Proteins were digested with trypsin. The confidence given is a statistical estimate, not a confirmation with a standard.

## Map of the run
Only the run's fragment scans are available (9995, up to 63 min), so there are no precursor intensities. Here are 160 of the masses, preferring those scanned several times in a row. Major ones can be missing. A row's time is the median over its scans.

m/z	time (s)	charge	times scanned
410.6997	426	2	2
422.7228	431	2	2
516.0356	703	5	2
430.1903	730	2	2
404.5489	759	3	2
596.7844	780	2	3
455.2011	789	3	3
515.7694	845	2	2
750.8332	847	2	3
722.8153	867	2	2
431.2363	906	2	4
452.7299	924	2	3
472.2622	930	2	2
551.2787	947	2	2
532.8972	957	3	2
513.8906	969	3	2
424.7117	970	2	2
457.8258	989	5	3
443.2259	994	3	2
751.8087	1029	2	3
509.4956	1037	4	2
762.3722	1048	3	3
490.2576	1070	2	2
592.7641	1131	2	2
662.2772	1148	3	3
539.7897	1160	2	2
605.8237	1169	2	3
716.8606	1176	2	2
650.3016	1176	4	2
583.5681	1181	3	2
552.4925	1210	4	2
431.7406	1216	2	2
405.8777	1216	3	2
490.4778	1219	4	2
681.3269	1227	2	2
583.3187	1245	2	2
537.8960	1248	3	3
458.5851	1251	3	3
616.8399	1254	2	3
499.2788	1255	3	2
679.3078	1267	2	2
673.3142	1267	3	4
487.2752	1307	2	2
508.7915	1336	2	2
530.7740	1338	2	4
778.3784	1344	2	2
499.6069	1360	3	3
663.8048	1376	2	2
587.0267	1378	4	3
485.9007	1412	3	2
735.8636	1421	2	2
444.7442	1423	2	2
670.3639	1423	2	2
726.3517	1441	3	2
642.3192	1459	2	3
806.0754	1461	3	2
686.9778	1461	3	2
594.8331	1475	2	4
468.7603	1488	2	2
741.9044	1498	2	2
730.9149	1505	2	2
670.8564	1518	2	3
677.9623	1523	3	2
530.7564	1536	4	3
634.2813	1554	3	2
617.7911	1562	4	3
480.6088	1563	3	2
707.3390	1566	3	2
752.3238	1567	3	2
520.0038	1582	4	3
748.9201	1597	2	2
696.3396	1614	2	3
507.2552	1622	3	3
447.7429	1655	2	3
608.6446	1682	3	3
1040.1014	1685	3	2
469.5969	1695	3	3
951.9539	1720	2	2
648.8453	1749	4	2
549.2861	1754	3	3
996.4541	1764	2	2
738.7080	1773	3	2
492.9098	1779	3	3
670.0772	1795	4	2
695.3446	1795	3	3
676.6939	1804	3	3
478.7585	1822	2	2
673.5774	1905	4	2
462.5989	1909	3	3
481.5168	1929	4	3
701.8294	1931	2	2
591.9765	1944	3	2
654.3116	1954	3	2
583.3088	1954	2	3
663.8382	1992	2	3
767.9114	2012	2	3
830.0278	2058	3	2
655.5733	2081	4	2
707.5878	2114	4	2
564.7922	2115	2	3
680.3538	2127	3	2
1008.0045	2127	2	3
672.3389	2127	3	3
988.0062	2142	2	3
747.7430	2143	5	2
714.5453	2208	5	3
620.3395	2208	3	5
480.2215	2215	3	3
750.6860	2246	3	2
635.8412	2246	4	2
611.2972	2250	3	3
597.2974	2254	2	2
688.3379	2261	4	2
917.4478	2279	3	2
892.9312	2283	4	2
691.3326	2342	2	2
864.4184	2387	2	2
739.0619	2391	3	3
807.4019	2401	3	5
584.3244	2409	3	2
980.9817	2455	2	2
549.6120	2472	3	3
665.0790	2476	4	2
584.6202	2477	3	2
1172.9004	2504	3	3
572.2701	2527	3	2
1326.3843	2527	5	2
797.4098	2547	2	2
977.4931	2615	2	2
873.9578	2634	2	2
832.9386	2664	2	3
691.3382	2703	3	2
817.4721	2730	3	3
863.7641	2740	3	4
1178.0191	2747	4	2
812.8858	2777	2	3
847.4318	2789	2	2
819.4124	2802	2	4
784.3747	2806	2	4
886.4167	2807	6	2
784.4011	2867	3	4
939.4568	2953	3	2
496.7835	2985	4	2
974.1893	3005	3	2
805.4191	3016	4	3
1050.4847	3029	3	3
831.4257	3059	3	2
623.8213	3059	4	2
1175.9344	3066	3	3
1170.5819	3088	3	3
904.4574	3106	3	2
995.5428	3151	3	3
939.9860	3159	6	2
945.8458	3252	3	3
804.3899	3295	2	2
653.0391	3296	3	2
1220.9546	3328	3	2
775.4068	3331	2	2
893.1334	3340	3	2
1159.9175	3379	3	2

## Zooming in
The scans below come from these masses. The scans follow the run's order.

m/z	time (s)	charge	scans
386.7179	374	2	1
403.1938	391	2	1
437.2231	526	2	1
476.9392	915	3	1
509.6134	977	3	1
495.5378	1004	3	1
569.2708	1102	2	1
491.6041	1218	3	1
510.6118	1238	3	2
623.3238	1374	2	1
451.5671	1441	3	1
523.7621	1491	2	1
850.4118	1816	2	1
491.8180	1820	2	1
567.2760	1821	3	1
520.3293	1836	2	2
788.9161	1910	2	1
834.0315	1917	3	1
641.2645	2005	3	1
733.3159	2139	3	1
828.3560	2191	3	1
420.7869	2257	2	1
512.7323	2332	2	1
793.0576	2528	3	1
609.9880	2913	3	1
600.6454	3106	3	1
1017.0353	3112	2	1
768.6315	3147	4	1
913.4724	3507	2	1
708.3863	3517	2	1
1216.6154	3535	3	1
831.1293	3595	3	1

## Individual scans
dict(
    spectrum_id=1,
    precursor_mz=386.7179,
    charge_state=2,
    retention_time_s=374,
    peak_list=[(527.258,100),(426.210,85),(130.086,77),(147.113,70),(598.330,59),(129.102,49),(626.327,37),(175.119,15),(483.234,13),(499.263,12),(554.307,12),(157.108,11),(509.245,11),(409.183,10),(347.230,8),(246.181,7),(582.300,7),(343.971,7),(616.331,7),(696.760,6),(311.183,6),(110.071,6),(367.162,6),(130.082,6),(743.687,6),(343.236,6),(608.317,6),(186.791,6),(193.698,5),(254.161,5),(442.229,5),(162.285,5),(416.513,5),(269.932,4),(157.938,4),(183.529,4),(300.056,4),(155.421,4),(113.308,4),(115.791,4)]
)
Hits:
  RPGDTVK (0.99)
Annotated peaks: 129.102 y1-H2O; 130.086 y1-NH3; 147.113 y1; 246.181 y2; 254.161 b2; 311.183 b3; 347.230 y3; 409.183 b4-NH3; 426.210 b4; 499.263 a5; 509.245 b5-H2O; 527.258 b5; 598.330 a6; 608.317 b6-H2O; 616.331 y6; 626.327 b6

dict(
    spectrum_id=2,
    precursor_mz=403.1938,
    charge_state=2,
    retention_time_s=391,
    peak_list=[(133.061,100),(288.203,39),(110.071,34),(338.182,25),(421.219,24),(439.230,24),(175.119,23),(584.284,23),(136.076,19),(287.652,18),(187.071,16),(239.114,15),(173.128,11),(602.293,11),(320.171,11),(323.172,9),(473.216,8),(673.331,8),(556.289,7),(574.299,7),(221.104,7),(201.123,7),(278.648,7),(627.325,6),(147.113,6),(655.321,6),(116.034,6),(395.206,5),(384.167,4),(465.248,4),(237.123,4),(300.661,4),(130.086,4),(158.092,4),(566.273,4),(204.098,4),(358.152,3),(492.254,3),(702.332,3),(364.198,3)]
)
Hits:
  SLHTYAN (0.98)
Annotated peaks: 110.071 immonium H; 116.034 y1-NH3; 133.061 y1; 136.076 immonium Y; 173.128 a2; 187.071 y2-NH3; 201.123 b2; 204.098 y2; 221.104 int. HT-H2O; 239.114 int. HT; 320.171 b3-H2O; 338.182 b3; 421.219 b4-H2O; 439.230 b4; 473.216 int. HTYA; 574.299 a5; 584.284 b5-H2O; 602.293 b5; 655.321 b6-H2O; 673.331 b6

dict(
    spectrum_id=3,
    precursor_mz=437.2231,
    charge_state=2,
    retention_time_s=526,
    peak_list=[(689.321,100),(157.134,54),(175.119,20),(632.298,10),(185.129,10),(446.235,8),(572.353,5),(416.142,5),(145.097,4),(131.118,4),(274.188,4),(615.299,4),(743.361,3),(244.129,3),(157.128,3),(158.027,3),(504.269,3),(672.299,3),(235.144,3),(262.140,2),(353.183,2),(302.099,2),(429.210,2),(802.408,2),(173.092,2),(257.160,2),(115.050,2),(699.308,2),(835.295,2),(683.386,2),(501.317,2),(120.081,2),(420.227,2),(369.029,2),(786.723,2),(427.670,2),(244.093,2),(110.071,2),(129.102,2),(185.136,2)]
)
Hits:
  ALGGED(cam)VR (0.75)
Annotated peaks: 115.050 int. GG; 157.134 a2; 175.119 y1; 185.129 b2; 244.093 int. GGE; 257.160 y2-NH3; 274.188 y2; 302.099 int. ED(cam); 416.142 int. GGED(cam); 429.210 y3-NH3; 446.235 y3; 632.298 y5; 672.299 y6-NH3; 689.321 y6; 802.408 y7

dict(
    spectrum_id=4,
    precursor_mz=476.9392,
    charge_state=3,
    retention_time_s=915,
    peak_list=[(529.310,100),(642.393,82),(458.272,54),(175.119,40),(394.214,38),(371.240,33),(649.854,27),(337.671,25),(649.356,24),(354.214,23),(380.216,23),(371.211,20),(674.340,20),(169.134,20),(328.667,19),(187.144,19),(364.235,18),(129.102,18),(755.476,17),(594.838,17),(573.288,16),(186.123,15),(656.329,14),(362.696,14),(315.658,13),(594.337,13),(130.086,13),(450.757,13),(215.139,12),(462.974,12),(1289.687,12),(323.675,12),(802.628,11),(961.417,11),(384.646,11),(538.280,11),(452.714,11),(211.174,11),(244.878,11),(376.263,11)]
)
Hits:
  IQH(cam)HTLLASPVR (0.30)
  IQHH(cam)TLLASPVR (0.30)
  (cam)-IQHHTLLASPVR (0.15)
Annotated peaks (top candidate): 175.119 y1; 186.123 y3^2+; 187.144 int. TL-CO; 215.139 int. TL; 328.667 b5-H2O^2+; 337.671 b5^2+; 354.214 y3-NH3; 371.240 y3; 394.214 b6^2+; 450.757 b7^2+; 458.272 y4; 529.310 y5; 573.288 b4; 594.337 y10^2+; 594.838 y10^2+ M+1; 642.393 y6; 649.356 y11-H2O^2+; 649.854 y11-NH3^2+; 656.329 b5-H2O; 674.340 b5; 755.476 y7

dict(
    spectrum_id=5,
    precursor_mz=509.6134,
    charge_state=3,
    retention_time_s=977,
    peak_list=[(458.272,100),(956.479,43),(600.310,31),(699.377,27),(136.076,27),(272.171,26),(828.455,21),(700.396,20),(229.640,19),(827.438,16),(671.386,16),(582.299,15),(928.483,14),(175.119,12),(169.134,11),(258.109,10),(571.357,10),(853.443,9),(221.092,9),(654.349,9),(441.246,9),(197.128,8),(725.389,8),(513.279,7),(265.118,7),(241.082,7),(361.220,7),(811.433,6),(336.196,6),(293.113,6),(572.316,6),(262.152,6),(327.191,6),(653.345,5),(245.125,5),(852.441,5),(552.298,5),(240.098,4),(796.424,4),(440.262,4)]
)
Hits:
  VREQSVQEIPVSR (0.99)
Annotated peaks: 169.134 int. PV-CO; 175.119 y1; 197.128 int. PV; 229.640 y4^2+; 240.098 int. EQ-H2O; 245.125 y2-NH3; 258.109 int. EQ; 262.152 y2; 361.220 y3; 440.262 y4-H2O; 441.246 y4-NH3; 458.272 y4; 513.279 b4; 571.357 y5; 572.316 a5; 582.299 b5-H2O; 600.310 b5; 671.386 a6; 699.377 b6; 700.396 y6; 811.433 y7-NH3; 827.438 b7; 828.455 y7; 928.483 a8; 956.479 b8

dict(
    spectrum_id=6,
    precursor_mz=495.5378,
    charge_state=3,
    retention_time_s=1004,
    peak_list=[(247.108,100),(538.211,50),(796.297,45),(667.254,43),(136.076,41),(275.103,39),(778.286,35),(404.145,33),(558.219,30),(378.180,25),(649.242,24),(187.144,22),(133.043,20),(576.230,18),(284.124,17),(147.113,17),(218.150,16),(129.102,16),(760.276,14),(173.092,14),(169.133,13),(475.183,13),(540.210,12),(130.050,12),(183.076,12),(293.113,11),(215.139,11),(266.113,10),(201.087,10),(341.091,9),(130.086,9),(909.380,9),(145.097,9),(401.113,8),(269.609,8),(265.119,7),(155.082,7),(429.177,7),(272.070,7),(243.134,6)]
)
Hits:
  EYEAT(-h2o)LEEC(cam)C(cam)AK (0.75)
  EYE(-h2o)ATLEEC(cam)C(cam)AK (0.10)
Annotated peaks (top candidate): 129.102 y1-H2O; 130.086 y1-NH3; 133.043 immonium C(cam); 136.076 immonium Y; 147.113 y1; 155.082 int. AT(-h2o); 173.092 int. EA-CO; 183.076 int. EA-H2O; 201.087 int. EA; 215.139 int. LE-CO; 218.150 y2; 243.134 int. LE; 265.119 a2; 266.113 int. EAT(-h2o)-H2O; 269.609 y4^2+; 275.103 b2-H2O; 284.124 int. EAT(-h2o); 293.113 b2; 378.180 y3; 404.145 b3-H2O; 475.183 b4-H2O; 538.211 y4; 558.219 b5-H2O; 576.230 b5; 649.242 y5-H2O; 667.254 y5; 778.286 y6-H2O; 796.297 y6; 909.380 y7

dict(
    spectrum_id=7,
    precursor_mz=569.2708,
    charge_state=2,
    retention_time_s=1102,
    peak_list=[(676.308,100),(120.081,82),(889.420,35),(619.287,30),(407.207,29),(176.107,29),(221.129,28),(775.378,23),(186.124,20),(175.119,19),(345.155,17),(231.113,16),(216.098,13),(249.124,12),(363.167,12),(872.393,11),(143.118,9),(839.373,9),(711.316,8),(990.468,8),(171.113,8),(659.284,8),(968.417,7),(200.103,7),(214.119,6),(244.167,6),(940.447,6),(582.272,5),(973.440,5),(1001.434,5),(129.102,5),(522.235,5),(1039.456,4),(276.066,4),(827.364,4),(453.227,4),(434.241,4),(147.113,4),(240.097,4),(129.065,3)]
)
Hits:
  FTNVGPDTMR (0.99)
Annotated peaks: 120.081 immonium F; 175.119 y1; 186.124 int. NV-CO; 214.119 int. NV; 216.098 int. TN; 221.129 a2; 231.113 b2-H2O; 249.124 b2; 345.155 b3-H2O; 363.167 b3; 407.207 y3; 522.235 y4; 619.287 y5; 659.284 y6-NH3; 676.308 y6; 775.378 y7; 872.393 y8-NH3; 889.420 y8; 973.440 y9-NH3; 990.468 y9

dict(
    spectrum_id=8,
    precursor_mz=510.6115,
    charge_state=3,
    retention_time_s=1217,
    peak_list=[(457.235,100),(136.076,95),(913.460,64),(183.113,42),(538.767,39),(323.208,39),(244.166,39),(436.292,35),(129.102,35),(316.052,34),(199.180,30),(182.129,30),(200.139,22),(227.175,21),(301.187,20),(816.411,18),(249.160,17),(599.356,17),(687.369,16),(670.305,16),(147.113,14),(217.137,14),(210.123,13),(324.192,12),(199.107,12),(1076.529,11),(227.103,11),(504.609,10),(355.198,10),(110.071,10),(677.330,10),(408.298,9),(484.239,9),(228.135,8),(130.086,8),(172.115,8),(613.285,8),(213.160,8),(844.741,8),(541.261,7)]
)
Hits:
  QVLLYPEKE(cam)EPK (0.35)
  QVLLYPEK(cam)EEPK (0.30)
  QVLLYPEKEE(cam)PK (0.05)
Annotated peaks (top candidate): 129.102 y1-H2O; 130.086 y1-NH3; 136.076 immonium Y; 147.113 y1; 199.107 int. PE-CO; 199.180 int. LL-CO; 200.139 a2; 210.123 b2-H2O; 213.160 int. VL; 227.103 int. PE; 227.175 int. LL; 228.135 b2; 244.166 y2; 323.208 b3-H2O; 324.192 b3-NH3; 355.198 y3-H2O; 436.292 b4-H2O; 457.235 y7^2+; 504.609 precursor-H2O^3+; 538.767 y8^2+; 541.261 y4-H2O; 599.356 b5-H2O; 670.305 int. PEKE(cam)E; 687.369 y5; 816.411 y6; 913.460 y7; 1076.529 y8

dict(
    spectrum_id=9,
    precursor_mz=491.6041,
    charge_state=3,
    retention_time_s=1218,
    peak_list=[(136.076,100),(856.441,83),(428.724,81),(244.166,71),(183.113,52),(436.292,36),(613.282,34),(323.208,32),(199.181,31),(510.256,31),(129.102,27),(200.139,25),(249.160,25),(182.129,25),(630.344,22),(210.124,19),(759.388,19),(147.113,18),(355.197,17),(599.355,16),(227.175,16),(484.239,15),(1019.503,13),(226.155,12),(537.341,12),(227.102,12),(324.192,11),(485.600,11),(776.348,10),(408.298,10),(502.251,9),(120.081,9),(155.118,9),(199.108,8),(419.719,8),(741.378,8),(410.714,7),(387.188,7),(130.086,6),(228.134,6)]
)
Hits:
  QVLLYPEKEEPK (0.99)
Annotated peaks: 129.102 y1-H2O; 130.086 y1-NH3; 136.076 immonium Y; 147.113 y1; 199.108 int. PE-CO; 199.181 int. LL-CO; 200.139 a2; 210.124 b2-H2O; 226.155 y2-H2O; 227.102 int. PE; 227.175 int. LL; 228.134 b2; 244.166 y2; 323.208 b3-H2O; 324.192 b3-NH3; 355.197 y3-H2O; 387.188 int. EKE; 419.719 y7-H2O^2+; 428.724 y7^2+; 436.292 b4-H2O; 484.239 y4-H2O; 485.600 precursor-H2O^3+; 502.251 y4; 510.256 y8^2+; 599.355 b5-H2O; 613.282 int. PEKEE; 630.344 y5; 741.378 y6-H2O; 759.388 y6; 856.441 y7; 1019.503 y8

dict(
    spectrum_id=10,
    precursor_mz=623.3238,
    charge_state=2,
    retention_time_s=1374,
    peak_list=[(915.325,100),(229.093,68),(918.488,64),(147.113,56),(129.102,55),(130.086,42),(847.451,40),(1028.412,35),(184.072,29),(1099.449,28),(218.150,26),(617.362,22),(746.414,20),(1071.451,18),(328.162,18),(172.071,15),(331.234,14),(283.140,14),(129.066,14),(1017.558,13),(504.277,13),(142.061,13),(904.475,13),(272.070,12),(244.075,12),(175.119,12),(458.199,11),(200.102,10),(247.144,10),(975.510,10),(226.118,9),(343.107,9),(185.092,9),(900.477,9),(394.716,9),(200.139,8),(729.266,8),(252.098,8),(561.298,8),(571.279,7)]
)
Hits: no reliable match

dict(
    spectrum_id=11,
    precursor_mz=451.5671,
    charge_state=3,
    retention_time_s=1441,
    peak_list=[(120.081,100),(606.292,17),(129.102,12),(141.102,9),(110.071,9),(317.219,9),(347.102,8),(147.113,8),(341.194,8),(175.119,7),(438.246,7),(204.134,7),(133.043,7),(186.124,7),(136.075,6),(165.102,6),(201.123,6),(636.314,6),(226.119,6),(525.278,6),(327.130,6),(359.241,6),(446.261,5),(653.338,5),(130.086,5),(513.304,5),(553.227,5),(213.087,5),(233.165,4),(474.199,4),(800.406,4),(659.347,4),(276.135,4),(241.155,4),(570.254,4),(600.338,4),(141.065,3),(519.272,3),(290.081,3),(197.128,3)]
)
Hits:
  (cam)-KVLDSFC(cam)EGLK (0.45)
  K(cam)VLDSFC(cam)EGLK (0.30)
  KVLD(cam)SFC(cam)EGLK (0.10)
Annotated peaks (top candidate): 120.081 immonium F; 129.102 y1-H2O; 130.086 y1-NH3; 133.043 immonium C(cam); 147.113 y1; 186.124 b1; 290.081 int. C(cam)E; 317.219 y3; 347.102 int. C(cam)EG; 446.261 y4; 513.304 b4; 600.338 b5; 606.292 y5

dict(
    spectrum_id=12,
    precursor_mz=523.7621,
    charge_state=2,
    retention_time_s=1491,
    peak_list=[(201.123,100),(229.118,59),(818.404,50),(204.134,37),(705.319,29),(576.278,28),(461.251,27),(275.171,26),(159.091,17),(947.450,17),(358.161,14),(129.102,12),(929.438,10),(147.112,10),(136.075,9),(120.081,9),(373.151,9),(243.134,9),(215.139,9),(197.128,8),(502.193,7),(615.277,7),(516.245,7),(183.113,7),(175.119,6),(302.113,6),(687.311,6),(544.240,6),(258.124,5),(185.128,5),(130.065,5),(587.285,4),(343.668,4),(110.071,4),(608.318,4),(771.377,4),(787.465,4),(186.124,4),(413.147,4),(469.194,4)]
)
Hits:
  VELEDWAGK (0.99)
Annotated peaks: 129.102 y1-H2O; 147.112 y1; 159.091 immonium W; 186.124 y2-H2O; 201.123 a2; 204.134 y2; 215.139 int. EL-CO; 229.118 b2; 243.134 int. EL; 258.124 int. WA; 275.171 y3; 302.113 int. DW; 358.161 int. LED; 373.151 int. DWA; 461.251 y4; 502.193 int. EDWA; 544.240 int. LEDW; 576.278 y5; 687.311 y6-H2O; 705.319 y6; 818.404 y7; 929.438 y8-H2O; 947.450 y8

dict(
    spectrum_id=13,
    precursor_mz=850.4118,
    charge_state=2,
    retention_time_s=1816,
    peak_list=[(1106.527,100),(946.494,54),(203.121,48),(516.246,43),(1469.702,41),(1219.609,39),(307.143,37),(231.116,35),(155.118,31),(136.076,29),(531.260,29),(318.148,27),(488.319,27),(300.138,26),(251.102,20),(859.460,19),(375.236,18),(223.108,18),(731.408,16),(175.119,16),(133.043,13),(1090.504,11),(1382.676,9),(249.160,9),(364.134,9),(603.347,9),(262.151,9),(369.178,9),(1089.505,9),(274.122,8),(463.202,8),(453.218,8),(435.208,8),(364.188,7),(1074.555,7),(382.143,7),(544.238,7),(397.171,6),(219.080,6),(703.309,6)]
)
Hits:
  VMSYIC(cam)SQQDILSR (0.99)
Annotated peaks: 133.043 immonium C(cam); 136.076 immonium Y; 175.119 y1; 203.121 a2; 219.080 int. MS; 223.108 int. SY-CO; 231.116 b2; 251.102 int. SY; 262.151 y2; 274.122 int. IC(cam); 300.138 b3-H2O; 318.148 b3; 364.134 int. MSY-H2O; 364.188 int. SYI; 375.236 y3; 382.143 int. MSY; 463.202 b4-H2O; 488.319 y4; 603.347 y5; 731.408 y6; 859.460 y7; 946.494 y8; 1089.505 y9-NH3; 1090.504 y9-NH3 M+1; 1106.527 y9; 1219.609 y10; 1382.676 y11; 1469.702 y12

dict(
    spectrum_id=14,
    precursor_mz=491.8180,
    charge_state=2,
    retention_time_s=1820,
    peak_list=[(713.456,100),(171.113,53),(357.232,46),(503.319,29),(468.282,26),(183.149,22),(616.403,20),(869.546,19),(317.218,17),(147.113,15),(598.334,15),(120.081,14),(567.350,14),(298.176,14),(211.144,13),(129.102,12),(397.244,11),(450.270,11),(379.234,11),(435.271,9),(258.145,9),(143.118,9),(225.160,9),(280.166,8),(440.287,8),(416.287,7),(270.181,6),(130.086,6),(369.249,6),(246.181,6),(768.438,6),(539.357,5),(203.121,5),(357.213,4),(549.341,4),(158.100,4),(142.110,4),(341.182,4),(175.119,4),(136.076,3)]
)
Hits:
  IGVPLSVAVK (0.99)
Annotated peaks: 129.102 y1-H2O; 130.086 y1-NH3; 143.118 a2; 147.113 y1; 171.113 b2; 183.149 int. PL-CO; 211.144 int. PL; 246.181 y2; 258.145 int. SVA; 270.181 b3; 280.166 int. PLS-H2O; 298.176 int. PLS; 317.218 y3; 357.213 int. SVAV; 357.232 y7^2+; 397.244 int. VPLS; 416.287 y4; 468.282 int. PLSVA; 503.319 y5; 539.357 a6; 549.341 b6-H2O; 567.350 b6; 616.403 y6; 713.456 y7; 869.546 y9

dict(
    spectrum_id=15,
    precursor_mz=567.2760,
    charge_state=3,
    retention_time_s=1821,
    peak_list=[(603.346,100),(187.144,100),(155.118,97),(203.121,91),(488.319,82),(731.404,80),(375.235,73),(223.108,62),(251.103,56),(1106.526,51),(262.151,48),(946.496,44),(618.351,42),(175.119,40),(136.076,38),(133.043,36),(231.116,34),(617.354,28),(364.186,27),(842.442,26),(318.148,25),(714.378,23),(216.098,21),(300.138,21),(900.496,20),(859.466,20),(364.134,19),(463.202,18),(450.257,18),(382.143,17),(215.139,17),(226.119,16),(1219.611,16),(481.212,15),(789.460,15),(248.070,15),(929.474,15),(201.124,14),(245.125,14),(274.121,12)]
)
The same neutral mass as scan 13, in a different charge state and at about the same time. Recurring here: scan 13's y3, y4, y5, y6, y7, y8, y9 and y10.
Hits:
  VMSYIC(cam)SQQDILSR (0.99)
Annotated peaks: 133.043 immonium C(cam); 136.076 immonium Y; 175.119 y1; 201.124 int. LS; 203.121 a2; 216.098 int. SQ; 223.108 int. SY-CO; 231.116 b2; 245.125 y2-NH3; 248.070 int. C(cam)S; 251.103 int. SY; 262.151 y2; 274.121 int. IC(cam); 300.138 b3-H2O; 318.148 b3; 364.134 int. MSY-H2O; 364.186 int. SYI; 375.235 y3; 382.143 int. MSY; 463.202 b4-H2O; 481.212 b4; 488.319 y4; 603.346 y5; 714.378 y6-NH3; 731.404 y6; 842.442 y7-NH3; 859.466 y7; 929.474 y8-NH3; 946.496 y8; 1106.526 y9; 1219.611 y10

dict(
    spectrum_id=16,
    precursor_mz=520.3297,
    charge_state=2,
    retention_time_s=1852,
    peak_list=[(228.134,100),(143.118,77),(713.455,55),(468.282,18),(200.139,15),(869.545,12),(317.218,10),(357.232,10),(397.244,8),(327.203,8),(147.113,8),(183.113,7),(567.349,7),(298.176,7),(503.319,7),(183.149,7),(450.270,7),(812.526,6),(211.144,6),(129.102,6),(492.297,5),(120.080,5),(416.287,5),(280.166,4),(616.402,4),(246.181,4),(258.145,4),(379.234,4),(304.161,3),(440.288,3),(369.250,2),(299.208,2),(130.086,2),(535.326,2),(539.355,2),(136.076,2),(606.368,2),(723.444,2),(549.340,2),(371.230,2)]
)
Compared with scan 14, this peptide measures about 57.02 Da heavier. Shared peaks include that scan's y2, y3, y4, y5, y6, y7, y7^2+ and y9. Moved by the same mass: scan 14's b2 to 228.134, b3 to 327.203.
Hits:
  (cam)-IGVPLSVAVK (0.85)
Annotated peaks: 129.102 y1-H2O; 130.086 y1-NH3; 143.118 a1; 147.113 y1; 183.149 int. PL-CO; 200.139 a2; 211.144 int. PL; 228.134 b2; 246.181 y2; 258.145 int. SVA; 280.166 int. PLS-H2O; 298.176 int. PLS; 299.208 a3; 317.218 y3; 327.203 b3; 357.232 y7^2+; 371.230 int. LSVA; 397.244 int. VPLS; 416.287 y4; 468.282 int. PLSVA; 503.319 y5; 567.349 int. PLSVAV; 616.402 y6; 713.455 y7; 723.444 b7; 812.526 y8; 869.545 y9

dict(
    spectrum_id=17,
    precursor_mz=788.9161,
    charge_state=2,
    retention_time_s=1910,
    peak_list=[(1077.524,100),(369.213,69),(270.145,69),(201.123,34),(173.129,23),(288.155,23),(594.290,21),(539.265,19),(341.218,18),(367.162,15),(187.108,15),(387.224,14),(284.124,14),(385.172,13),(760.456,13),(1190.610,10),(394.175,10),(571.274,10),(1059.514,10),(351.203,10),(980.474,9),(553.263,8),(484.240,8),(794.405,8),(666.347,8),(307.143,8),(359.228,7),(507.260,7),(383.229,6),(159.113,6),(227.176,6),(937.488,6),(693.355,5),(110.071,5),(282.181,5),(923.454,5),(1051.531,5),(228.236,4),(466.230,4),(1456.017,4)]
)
Hits:
  SLSVIPGETVSISC(cam)K (0.99)
Annotated peaks: 159.113 int. SV-CO; 173.129 a2; 187.108 int. SV; 201.123 b2; 270.145 b3-H2O; 284.124 int. PGE; 288.155 b3; 307.143 y2; 359.228 a4; 369.213 b4-H2O; 385.172 int. PGET; 387.224 b4; 394.175 y3; 484.240 int. PGETV; 507.260 y4; 539.265 y10^2+; 571.274 int. PGETVS; 594.290 y5; 693.355 y6; 794.405 y7; 923.454 y8; 980.474 y9; 1059.514 y10-H2O; 1077.524 y10; 1190.610 y11

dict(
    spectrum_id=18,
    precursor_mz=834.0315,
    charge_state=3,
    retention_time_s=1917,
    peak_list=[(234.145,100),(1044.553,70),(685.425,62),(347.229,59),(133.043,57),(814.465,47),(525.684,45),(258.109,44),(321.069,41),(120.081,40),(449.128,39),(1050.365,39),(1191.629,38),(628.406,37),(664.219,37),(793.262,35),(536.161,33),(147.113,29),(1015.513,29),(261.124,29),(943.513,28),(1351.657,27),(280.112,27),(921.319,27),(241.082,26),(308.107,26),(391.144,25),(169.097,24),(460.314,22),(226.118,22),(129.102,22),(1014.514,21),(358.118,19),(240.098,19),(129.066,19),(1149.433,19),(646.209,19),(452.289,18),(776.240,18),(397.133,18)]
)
Hits:
  C(cam)C(cam)QSQEQEVC(cam)FTEEGPALISK (0.99)
Annotated peaks: 120.081 immonium F; 129.102 y1-H2O; 133.043 a1; 147.113 y1; 169.097 int. PA; 226.118 int. GPA; 234.145 y2; 240.098 int. QE-H2O; 258.109 int. QE; 280.112 int. C(cam)F-CO; 308.107 int. C(cam)F; 321.069 b2; 347.229 y3; 449.128 b3; 460.314 y4; 536.161 b4; 628.406 y6; 646.209 b5-H2O; 664.219 b5; 685.425 y7; 776.240 b6-NH3; 793.262 b6; 814.465 y8; 921.319 b7; 943.513 y9; 1044.553 y10; 1050.365 b8; 1149.433 b9; 1191.629 y11; 1351.657 y12

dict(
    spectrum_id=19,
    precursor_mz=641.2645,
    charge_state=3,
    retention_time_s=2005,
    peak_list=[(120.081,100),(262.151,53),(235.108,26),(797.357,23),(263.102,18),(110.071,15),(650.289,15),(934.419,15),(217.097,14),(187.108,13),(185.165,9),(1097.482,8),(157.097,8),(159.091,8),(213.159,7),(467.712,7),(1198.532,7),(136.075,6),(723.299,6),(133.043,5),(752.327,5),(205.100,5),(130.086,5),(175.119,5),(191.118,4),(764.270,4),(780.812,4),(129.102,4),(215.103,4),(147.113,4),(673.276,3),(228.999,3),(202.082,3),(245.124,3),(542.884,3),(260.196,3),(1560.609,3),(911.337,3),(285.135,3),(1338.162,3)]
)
Hits:
  FDVDSC(cam)TYHFSWDSR (0.99)
Annotated peaks: 110.071 immonium H; 120.081 immonium F; 133.043 immonium C(cam); 136.075 immonium Y; 159.091 immonium W; 175.119 y1; 187.108 int. DV-CO; 215.103 int. DV; 235.108 a2; 245.124 y2-NH3; 262.151 y2; 263.102 b2; 285.135 int. HF; 467.712 y7^2+; 650.289 y5; 723.299 y11^2+; 780.812 y12^2+; 797.357 y6; 934.419 y7; 1097.482 y8; 1198.532 y9; 1560.609 y12

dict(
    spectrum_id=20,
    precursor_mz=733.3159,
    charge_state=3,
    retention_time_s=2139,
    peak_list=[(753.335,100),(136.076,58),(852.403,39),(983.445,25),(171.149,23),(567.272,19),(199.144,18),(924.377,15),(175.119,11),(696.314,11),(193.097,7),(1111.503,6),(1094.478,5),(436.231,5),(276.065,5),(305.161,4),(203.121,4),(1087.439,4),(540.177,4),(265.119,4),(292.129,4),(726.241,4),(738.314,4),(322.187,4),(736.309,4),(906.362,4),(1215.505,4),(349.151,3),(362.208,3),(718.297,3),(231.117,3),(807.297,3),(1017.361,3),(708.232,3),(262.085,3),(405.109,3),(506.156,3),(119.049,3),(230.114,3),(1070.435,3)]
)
Hits:
  VVYTC(cam)DEGYQMVGEMNFR (0.99)
Annotated peaks: 136.076 immonium Y; 171.149 a2; 175.119 y1; 199.144 b2; 203.121 int. MV-CO; 231.117 int. MV; 262.085 int. TC(cam); 265.119 int. YT; 276.065 int. C(cam)D; 292.129 int. YQ; 305.161 y2-NH3; 322.187 y2; 349.151 int. GYQ; 362.208 b3; 405.109 int. C(cam)DE; 436.231 y3; 506.156 int. TC(cam)DE; 540.177 int. YTC(cam)D; 567.272 y4; 696.314 y5; 736.309 y6-NH3; 738.314 b6; 753.335 y6; 852.403 y7; 906.362 b8-H2O; 924.377 b8; 983.445 y8; 1087.439 b9; 1094.478 y9-NH3; 1111.503 y9; 1215.505 b10

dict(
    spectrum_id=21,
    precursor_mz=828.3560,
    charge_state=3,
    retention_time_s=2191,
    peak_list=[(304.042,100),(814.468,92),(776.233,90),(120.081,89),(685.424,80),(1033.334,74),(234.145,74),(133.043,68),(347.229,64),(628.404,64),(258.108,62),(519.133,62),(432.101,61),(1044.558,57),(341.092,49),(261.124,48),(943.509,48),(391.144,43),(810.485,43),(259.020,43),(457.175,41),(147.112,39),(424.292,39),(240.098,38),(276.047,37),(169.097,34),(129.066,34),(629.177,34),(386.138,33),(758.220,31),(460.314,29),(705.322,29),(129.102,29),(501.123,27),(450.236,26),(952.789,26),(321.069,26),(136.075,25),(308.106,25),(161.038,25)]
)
Relative to scan 18, this peptide measures about 17.03 Da lighter. The peaks in common include scan 18's y2, y3, y4, y6, y7, y8, y9 and y10. Shifted by that mass: that scan's b3 to 432.101, b4 to 519.133, b6 to 776.233, b8 to 1033.334.
Hits:
  C(cam)C(cam)Q(-nh3)SQEQEVC(cam)FTEEGPALISK (0.75)
Annotated peaks: 120.081 immonium F; 129.102 y1-H2O; 133.043 a1; 147.112 y1; 169.097 int. PA; 234.145 y2; 240.098 int. QE-H2O; 258.108 int. QE; 308.106 int. C(cam)F; 321.069 b2; 347.229 y3; 432.101 b3; 460.314 y4; 501.123 b4-H2O; 519.133 b4; 628.404 y6; 629.177 b5-H2O; 685.424 y7; 758.220 b6-H2O; 776.233 b6; 814.468 y8; 943.509 y9; 1033.334 b8; 1044.558 y10

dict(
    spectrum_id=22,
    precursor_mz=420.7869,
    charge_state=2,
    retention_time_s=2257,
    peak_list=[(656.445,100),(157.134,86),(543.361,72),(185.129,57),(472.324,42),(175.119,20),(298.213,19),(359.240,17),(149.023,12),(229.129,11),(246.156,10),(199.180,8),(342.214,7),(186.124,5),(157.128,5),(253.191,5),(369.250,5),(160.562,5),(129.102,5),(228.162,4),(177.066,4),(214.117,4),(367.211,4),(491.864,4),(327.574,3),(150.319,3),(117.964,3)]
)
Hits:
  ALLALLAR (0.99)
Annotated peaks: 157.134 a2; 175.119 y1; 185.129 b2; 229.129 y2-NH3; 246.156 y2; 298.213 b3; 342.214 y3-NH3; 359.240 y3; 369.250 b4; 472.324 y4; 543.361 y5; 656.445 y6

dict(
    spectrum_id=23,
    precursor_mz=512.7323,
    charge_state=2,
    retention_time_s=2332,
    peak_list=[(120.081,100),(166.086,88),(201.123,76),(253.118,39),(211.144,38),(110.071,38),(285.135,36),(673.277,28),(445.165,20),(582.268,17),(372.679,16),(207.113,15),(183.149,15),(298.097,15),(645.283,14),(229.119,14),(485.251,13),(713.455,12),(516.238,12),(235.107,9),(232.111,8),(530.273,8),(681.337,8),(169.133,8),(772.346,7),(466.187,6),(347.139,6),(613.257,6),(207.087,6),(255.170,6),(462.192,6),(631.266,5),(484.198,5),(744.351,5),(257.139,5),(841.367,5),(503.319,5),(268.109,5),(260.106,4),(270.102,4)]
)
Hits: unassigned

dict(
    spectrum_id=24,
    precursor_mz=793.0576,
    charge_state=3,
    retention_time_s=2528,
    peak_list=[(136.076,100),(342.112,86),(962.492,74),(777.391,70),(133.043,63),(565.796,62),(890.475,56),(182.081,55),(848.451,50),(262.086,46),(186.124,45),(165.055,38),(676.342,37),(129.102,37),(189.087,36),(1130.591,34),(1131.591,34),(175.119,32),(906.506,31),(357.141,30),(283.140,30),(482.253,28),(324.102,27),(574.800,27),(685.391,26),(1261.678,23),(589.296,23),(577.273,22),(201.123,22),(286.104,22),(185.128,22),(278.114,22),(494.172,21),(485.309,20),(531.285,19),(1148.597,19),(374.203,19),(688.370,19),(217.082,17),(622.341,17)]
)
Hits:
  STGKPTLYNVSLVLSDTASTC(cam)Y (0.90)
Annotated peaks: 133.043 immonium C(cam); 136.076 immonium Y; 182.081 y1; 186.124 int. GK; 189.087 b2; 201.123 int. SL; 217.082 int. DT; 262.086 int. TC(cam); 278.114 int. YN; 324.102 y2-H2O; 342.112 y2; 374.203 b4; 531.285 b10^2+; 565.796 b11-H2O^2+; 574.800 b11^2+; 589.296 int. PTLYN; 622.341 b12-H2O^2+; 685.391 b7; 688.370 int. PTLYNV; 848.451 b8; 962.492 b9; 1130.591 b11-H2O; 1131.591 b11-H2O M+1; 1148.597 b11; 1261.678 b12
Probable second peptide in the scan: KVVTPLSPPTNLHLEANPDTGVLTVSWER [z=4] - 175.119 y1; 577.273 y4; 676.342 y5; 777.391 y6; 890.475 y7

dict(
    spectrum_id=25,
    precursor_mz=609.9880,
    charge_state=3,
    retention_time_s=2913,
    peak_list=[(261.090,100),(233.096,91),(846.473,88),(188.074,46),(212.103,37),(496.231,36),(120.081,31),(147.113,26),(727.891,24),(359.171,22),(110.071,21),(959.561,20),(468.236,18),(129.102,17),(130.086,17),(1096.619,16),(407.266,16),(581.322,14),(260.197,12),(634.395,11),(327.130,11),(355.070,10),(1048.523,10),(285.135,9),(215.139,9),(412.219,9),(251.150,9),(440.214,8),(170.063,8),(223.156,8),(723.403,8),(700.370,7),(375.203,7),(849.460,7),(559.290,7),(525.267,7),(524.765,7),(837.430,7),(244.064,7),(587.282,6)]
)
Hits:
  MELPNFHIPDNLFLK (0.99)
Annotated peaks: 110.071 immonium H; 120.081 immonium F; 129.102 y1-H2O; 130.086 y1-NH3; 147.113 y1; 212.103 int. PN; 223.156 int. HI-CO; 233.096 a2; 251.150 int. HI; 260.197 y2; 261.090 b2; 285.135 int. FH; 327.130 int. PDN; 359.171 int. PNF; 375.203 int. NLF; 407.266 y3; 440.214 int. IPDN; 496.231 int. PNFH; 587.282 int. PDNLF; 634.395 y5; 700.370 int. PDNLFL; 727.891 y12^2+; 846.473 y7; 959.561 y8; 1096.619 y9

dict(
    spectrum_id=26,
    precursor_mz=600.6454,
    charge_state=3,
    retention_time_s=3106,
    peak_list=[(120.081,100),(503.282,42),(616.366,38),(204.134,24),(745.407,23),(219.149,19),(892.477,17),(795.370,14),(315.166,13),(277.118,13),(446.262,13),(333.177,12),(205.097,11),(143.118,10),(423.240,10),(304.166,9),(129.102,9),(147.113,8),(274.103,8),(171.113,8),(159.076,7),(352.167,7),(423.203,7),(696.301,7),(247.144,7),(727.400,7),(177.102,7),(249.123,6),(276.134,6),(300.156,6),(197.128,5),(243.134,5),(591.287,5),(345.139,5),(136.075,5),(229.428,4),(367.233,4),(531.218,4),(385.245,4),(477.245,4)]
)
Hits:
  VFGFASADLFEIGLEGK (0.99)
Annotated peaks: 120.081 immonium F; 129.102 y1-H2O; 143.118 int. IG-CO; 147.113 y1; 159.076 int. AS; 171.113 int. IG; 177.102 int. FG-CO; 204.134 y2; 205.097 int. FG; 219.149 a2; 243.134 int. EI; 247.144 b2; 249.123 int. FE-CO; 274.103 int. SAD; 276.134 int. GFA; 277.118 int. FE; 300.156 int. ADL; 304.166 b3; 315.166 y3-H2O; 333.177 y3; 345.139 int. ASAD; 352.167 int. FGF; 423.203 int. FGFA; 446.262 y4; 503.282 y5; 591.287 b6-H2O; 616.366 y6; 727.400 y7-H2O; 745.407 y7; 795.370 b8; 892.477 y8

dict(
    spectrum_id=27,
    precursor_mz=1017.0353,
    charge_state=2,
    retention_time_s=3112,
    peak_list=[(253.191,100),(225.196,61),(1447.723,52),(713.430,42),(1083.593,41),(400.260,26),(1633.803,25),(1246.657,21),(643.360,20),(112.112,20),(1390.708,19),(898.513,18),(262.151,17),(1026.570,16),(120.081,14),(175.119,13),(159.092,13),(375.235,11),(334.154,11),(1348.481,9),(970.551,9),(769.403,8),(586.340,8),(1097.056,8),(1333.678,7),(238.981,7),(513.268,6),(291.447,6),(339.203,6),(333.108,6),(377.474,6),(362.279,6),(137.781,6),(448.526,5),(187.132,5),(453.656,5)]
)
Hits:
  (+26)-LLFWGGSYGGAGQPQLISR (0.85)
Annotated peaks: 112.112 a1; 120.081 immonium F; 159.092 immonium W; 175.119 y1; 225.196 a2; 253.191 b2; 262.151 y2; 334.154 int. FW; 339.203 int. PQL; 375.235 y3; 400.260 b3; 586.340 b4; 643.360 b5; 713.430 y6; 769.403 b7-H2O; 898.513 y8; 1026.570 y10; 1083.593 y11; 1246.657 y12; 1333.678 y13; 1390.708 y14; 1447.723 y15; 1633.803 y16

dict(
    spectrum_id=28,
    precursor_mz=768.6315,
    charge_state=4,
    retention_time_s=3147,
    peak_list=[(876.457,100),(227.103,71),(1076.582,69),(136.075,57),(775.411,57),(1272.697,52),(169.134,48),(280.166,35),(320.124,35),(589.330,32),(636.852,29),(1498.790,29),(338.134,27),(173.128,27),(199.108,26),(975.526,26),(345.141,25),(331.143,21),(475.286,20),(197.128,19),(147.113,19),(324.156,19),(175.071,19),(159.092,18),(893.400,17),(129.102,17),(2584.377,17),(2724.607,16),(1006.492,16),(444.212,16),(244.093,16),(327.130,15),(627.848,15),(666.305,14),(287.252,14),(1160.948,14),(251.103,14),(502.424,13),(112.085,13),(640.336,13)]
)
Hits:
  SSSTVTLGC(cam)LVSSYMPEPVTVTWNSGALK (0.90)
Annotated peaks: 129.102 y1-H2O; 136.075 immonium Y; 147.113 y1; 159.092 immonium W; 169.134 int. PV-CO; 175.071 b2; 197.128 int. PV; 199.108 int. PE-CO; 227.103 int. PE; 244.093 b3-H2O; 251.103 int. SY; 320.124 int. SSY-H2O; 324.156 int. PEP; 331.143 int. LGC(cam); 338.134 int. SSY; 345.141 b4-H2O; 444.212 b5-H2O; 475.286 y5; 589.330 y6; 627.848 y12-H2O^2+; 636.852 y12^2+; 775.411 y7; 876.457 y8; 893.400 b9; 975.526 y9; 1006.492 b10; 1076.582 y10; 1272.697 y12; 1498.790 y14

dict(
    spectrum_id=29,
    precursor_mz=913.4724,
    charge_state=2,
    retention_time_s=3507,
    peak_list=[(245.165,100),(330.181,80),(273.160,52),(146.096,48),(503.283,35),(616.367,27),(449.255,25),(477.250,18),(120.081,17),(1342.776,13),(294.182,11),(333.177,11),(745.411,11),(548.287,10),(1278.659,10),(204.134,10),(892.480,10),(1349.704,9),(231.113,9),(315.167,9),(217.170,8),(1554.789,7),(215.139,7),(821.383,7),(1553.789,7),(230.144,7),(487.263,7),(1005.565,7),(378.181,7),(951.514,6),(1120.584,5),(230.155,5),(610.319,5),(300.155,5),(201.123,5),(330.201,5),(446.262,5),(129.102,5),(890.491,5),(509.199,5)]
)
Against scan 26, this peptide measures about 26.02 Da heavier. Recurring here: that scan's y2, y3, y4, y5, y6, y7 and y8. Moved by the same mass: scan 26's b2 to 273.160, b3 to 330.181, b8 to 821.383.
Hits:
  (+26)-VFGFASADLFEIGLEGK (0.90)
Annotated peaks: 120.081 immonium F; 129.102 y1-H2O; 204.134 y2; 245.165 a2; 273.160 b2; 300.155 int. ADL; 315.167 y3-H2O; 330.181 b3; 333.177 y3; 446.262 y4; 449.255 a4; 477.250 b4; 503.283 y5; 548.287 b5; 616.367 y6; 745.411 y7; 821.383 b8; 892.480 y8; 1005.565 y9; 1120.584 y10; 1278.659 y12; 1349.704 y13; 1553.789 y15; 1554.789 y15 M+1

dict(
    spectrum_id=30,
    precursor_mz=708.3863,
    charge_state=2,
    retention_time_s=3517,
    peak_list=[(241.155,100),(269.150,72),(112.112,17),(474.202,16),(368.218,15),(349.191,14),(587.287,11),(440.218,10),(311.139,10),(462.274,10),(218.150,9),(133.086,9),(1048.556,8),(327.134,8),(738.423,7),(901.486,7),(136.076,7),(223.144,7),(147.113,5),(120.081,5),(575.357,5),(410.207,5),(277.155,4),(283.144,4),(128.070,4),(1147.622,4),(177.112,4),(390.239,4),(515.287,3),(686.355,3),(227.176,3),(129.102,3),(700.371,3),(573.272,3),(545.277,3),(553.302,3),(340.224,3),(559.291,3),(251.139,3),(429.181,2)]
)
Hits:
  (+26)-ELVFYYLIMAK (0.90)
Annotated peaks: 120.081 immonium F; 128.070 a1; 129.102 y1-H2O; 136.076 immonium Y; 147.113 y1; 218.150 y2; 227.176 int. LI; 241.155 a2; 251.139 b2-H2O; 269.150 b2; 277.155 int. YL; 283.144 int. FY-CO; 311.139 int. FY; 327.134 int. YY; 340.224 a3; 349.191 y3; 368.218 b3; 390.239 int. YLI; 410.207 int. VFY; 440.218 int. YYL; 462.274 y4; 474.202 int. FYY; 515.287 b4; 553.302 int. YYLI; 573.272 int. VFYY; 575.357 y5; 587.287 int. FYYL; 738.423 y6; 901.486 y7; 1048.556 y8; 1147.622 y9

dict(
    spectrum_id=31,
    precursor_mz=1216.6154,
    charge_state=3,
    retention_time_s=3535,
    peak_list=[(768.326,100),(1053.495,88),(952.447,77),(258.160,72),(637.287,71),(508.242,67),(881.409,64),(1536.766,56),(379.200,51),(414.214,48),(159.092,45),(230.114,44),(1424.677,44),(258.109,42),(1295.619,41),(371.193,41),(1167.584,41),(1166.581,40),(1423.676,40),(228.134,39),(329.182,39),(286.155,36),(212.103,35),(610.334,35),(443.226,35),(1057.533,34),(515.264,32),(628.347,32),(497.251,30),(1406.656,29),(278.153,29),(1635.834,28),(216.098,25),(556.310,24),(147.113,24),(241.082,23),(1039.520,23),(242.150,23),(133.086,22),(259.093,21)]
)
Hits:
  WVQTLSDQVQEELLNTQVIQELTALMEETMK (0.99)
Annotated peaks: 147.113 y1; 159.092 immonium W; 212.103 int. QT-H2O; 216.098 int. NT; 228.134 int. VQ; 230.114 int. QT; 241.082 int. EE-H2O; 242.150 int. IQ; 258.109 int. QE; 258.160 a2; 259.093 int. EE; 278.153 y2; 286.155 b2; 329.182 int. VQT; 371.193 int. IQE; 379.200 y3; 414.214 b3; 443.226 int. NTQV; 497.251 b4-H2O; 508.242 y4; 515.264 b4; 610.334 b5-H2O; 628.347 b5; 637.287 y5; 768.326 y6; 881.409 y7; 952.447 y8; 1039.520 b9-H2O; 1053.495 y9; 1057.533 b9; 1166.581 y10; 1167.584 y10 M+1; 1295.619 y11; 1406.656 y12-NH3; 1423.676 y12; 1424.677 y12 M+1; 1536.766 y13; 1635.834 y14

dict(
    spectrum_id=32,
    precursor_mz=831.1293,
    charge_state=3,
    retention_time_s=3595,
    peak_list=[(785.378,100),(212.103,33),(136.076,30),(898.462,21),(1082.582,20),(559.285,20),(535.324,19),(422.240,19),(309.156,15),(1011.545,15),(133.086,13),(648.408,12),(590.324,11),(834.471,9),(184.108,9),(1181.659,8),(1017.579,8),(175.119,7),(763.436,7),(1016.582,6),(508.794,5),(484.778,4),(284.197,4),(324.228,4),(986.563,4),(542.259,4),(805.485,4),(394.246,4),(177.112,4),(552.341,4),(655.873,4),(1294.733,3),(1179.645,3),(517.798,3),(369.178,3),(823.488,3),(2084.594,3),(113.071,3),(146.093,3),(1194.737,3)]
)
Hits:
  (+26)-ANPLLIDAVTYLVALIPEPSAER (0.90)
Annotated peaks: 136.076 immonium Y; 175.119 y1; 184.108 a2; 212.103 b2; 284.197 int. LVA; 309.156 b3; 324.228 int. PLL; 394.246 a4; 422.240 b4; 535.324 b5; 542.259 y5-NH3; 552.341 int. PLLID; 559.285 y5; 648.408 b6; 763.436 b7; 785.378 y7; 834.471 b8; 898.462 y8; 1011.545 y9; 1016.582 b10-H2O; 1017.579 b10-H2O M+1; 1082.582 y10; 1179.645 b11-H2O; 1181.659 y11; 1294.733 y12

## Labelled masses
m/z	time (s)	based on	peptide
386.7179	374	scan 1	RPGDTVK
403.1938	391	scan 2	SLHTYAN
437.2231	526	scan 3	ALGGED(cam)VR (uncertain)
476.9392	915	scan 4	IQH(cam)HTLLASPVR (only a guess)
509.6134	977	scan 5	VREQSVQEIPVSR
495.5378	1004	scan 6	EYEAT(-h2o)LEEC(cam)C(cam)AK (site uncertain)
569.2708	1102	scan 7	FTNVGPDTMR
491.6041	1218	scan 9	QVLLYPEKEEPK
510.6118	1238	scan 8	QVLLYPEKE(cam)EPK (only a guess)
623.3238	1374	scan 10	unassigned
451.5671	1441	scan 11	(cam)-KVLDSFC(cam)EGLK (site uncertain)
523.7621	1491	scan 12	VELEDWAGK
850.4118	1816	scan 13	VMSYIC(cam)SQQDILSR
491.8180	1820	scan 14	IGVPLSVAVK
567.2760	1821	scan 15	VMSYIC(cam)SQQDILSR
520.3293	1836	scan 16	(cam)-IGVPLSVAVK
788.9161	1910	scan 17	SLSVIPGETVSISC(cam)K
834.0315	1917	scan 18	C(cam)C(cam)QSQEQEVC(cam)FTEEGPALISK
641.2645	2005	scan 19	FDVDSC(cam)TYHFSWDSR
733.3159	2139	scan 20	VVYTC(cam)DEGYQMVGEMNFR
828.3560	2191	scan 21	C(cam)C(cam)Q(-nh3)SQEQEVC(cam)FTEEGPALISK (uncertain)
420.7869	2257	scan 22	ALLALLAR
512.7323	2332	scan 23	unassigned
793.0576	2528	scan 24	STGKPTLYNVSLVLSDTASTC(cam)Y
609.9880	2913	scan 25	MELPNFHIPDNLFLK
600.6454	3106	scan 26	VFGFASADLFEIGLEGK
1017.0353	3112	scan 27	(+26)-LLFWGGSYGGAGQPQLISR
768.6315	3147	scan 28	SSSTVTLGC(cam)LVSSYMPEPVTVTWNSGALK
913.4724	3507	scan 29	(+26)-VFGFASADLFEIGLEGK
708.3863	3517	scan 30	(+26)-ELVFYYLIMAK
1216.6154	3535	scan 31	WVQTLSDQVQEELLNTQVIQELTALMEETMK
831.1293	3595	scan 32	(+26)-ANPLLIDAVTYLVALIPEPSAER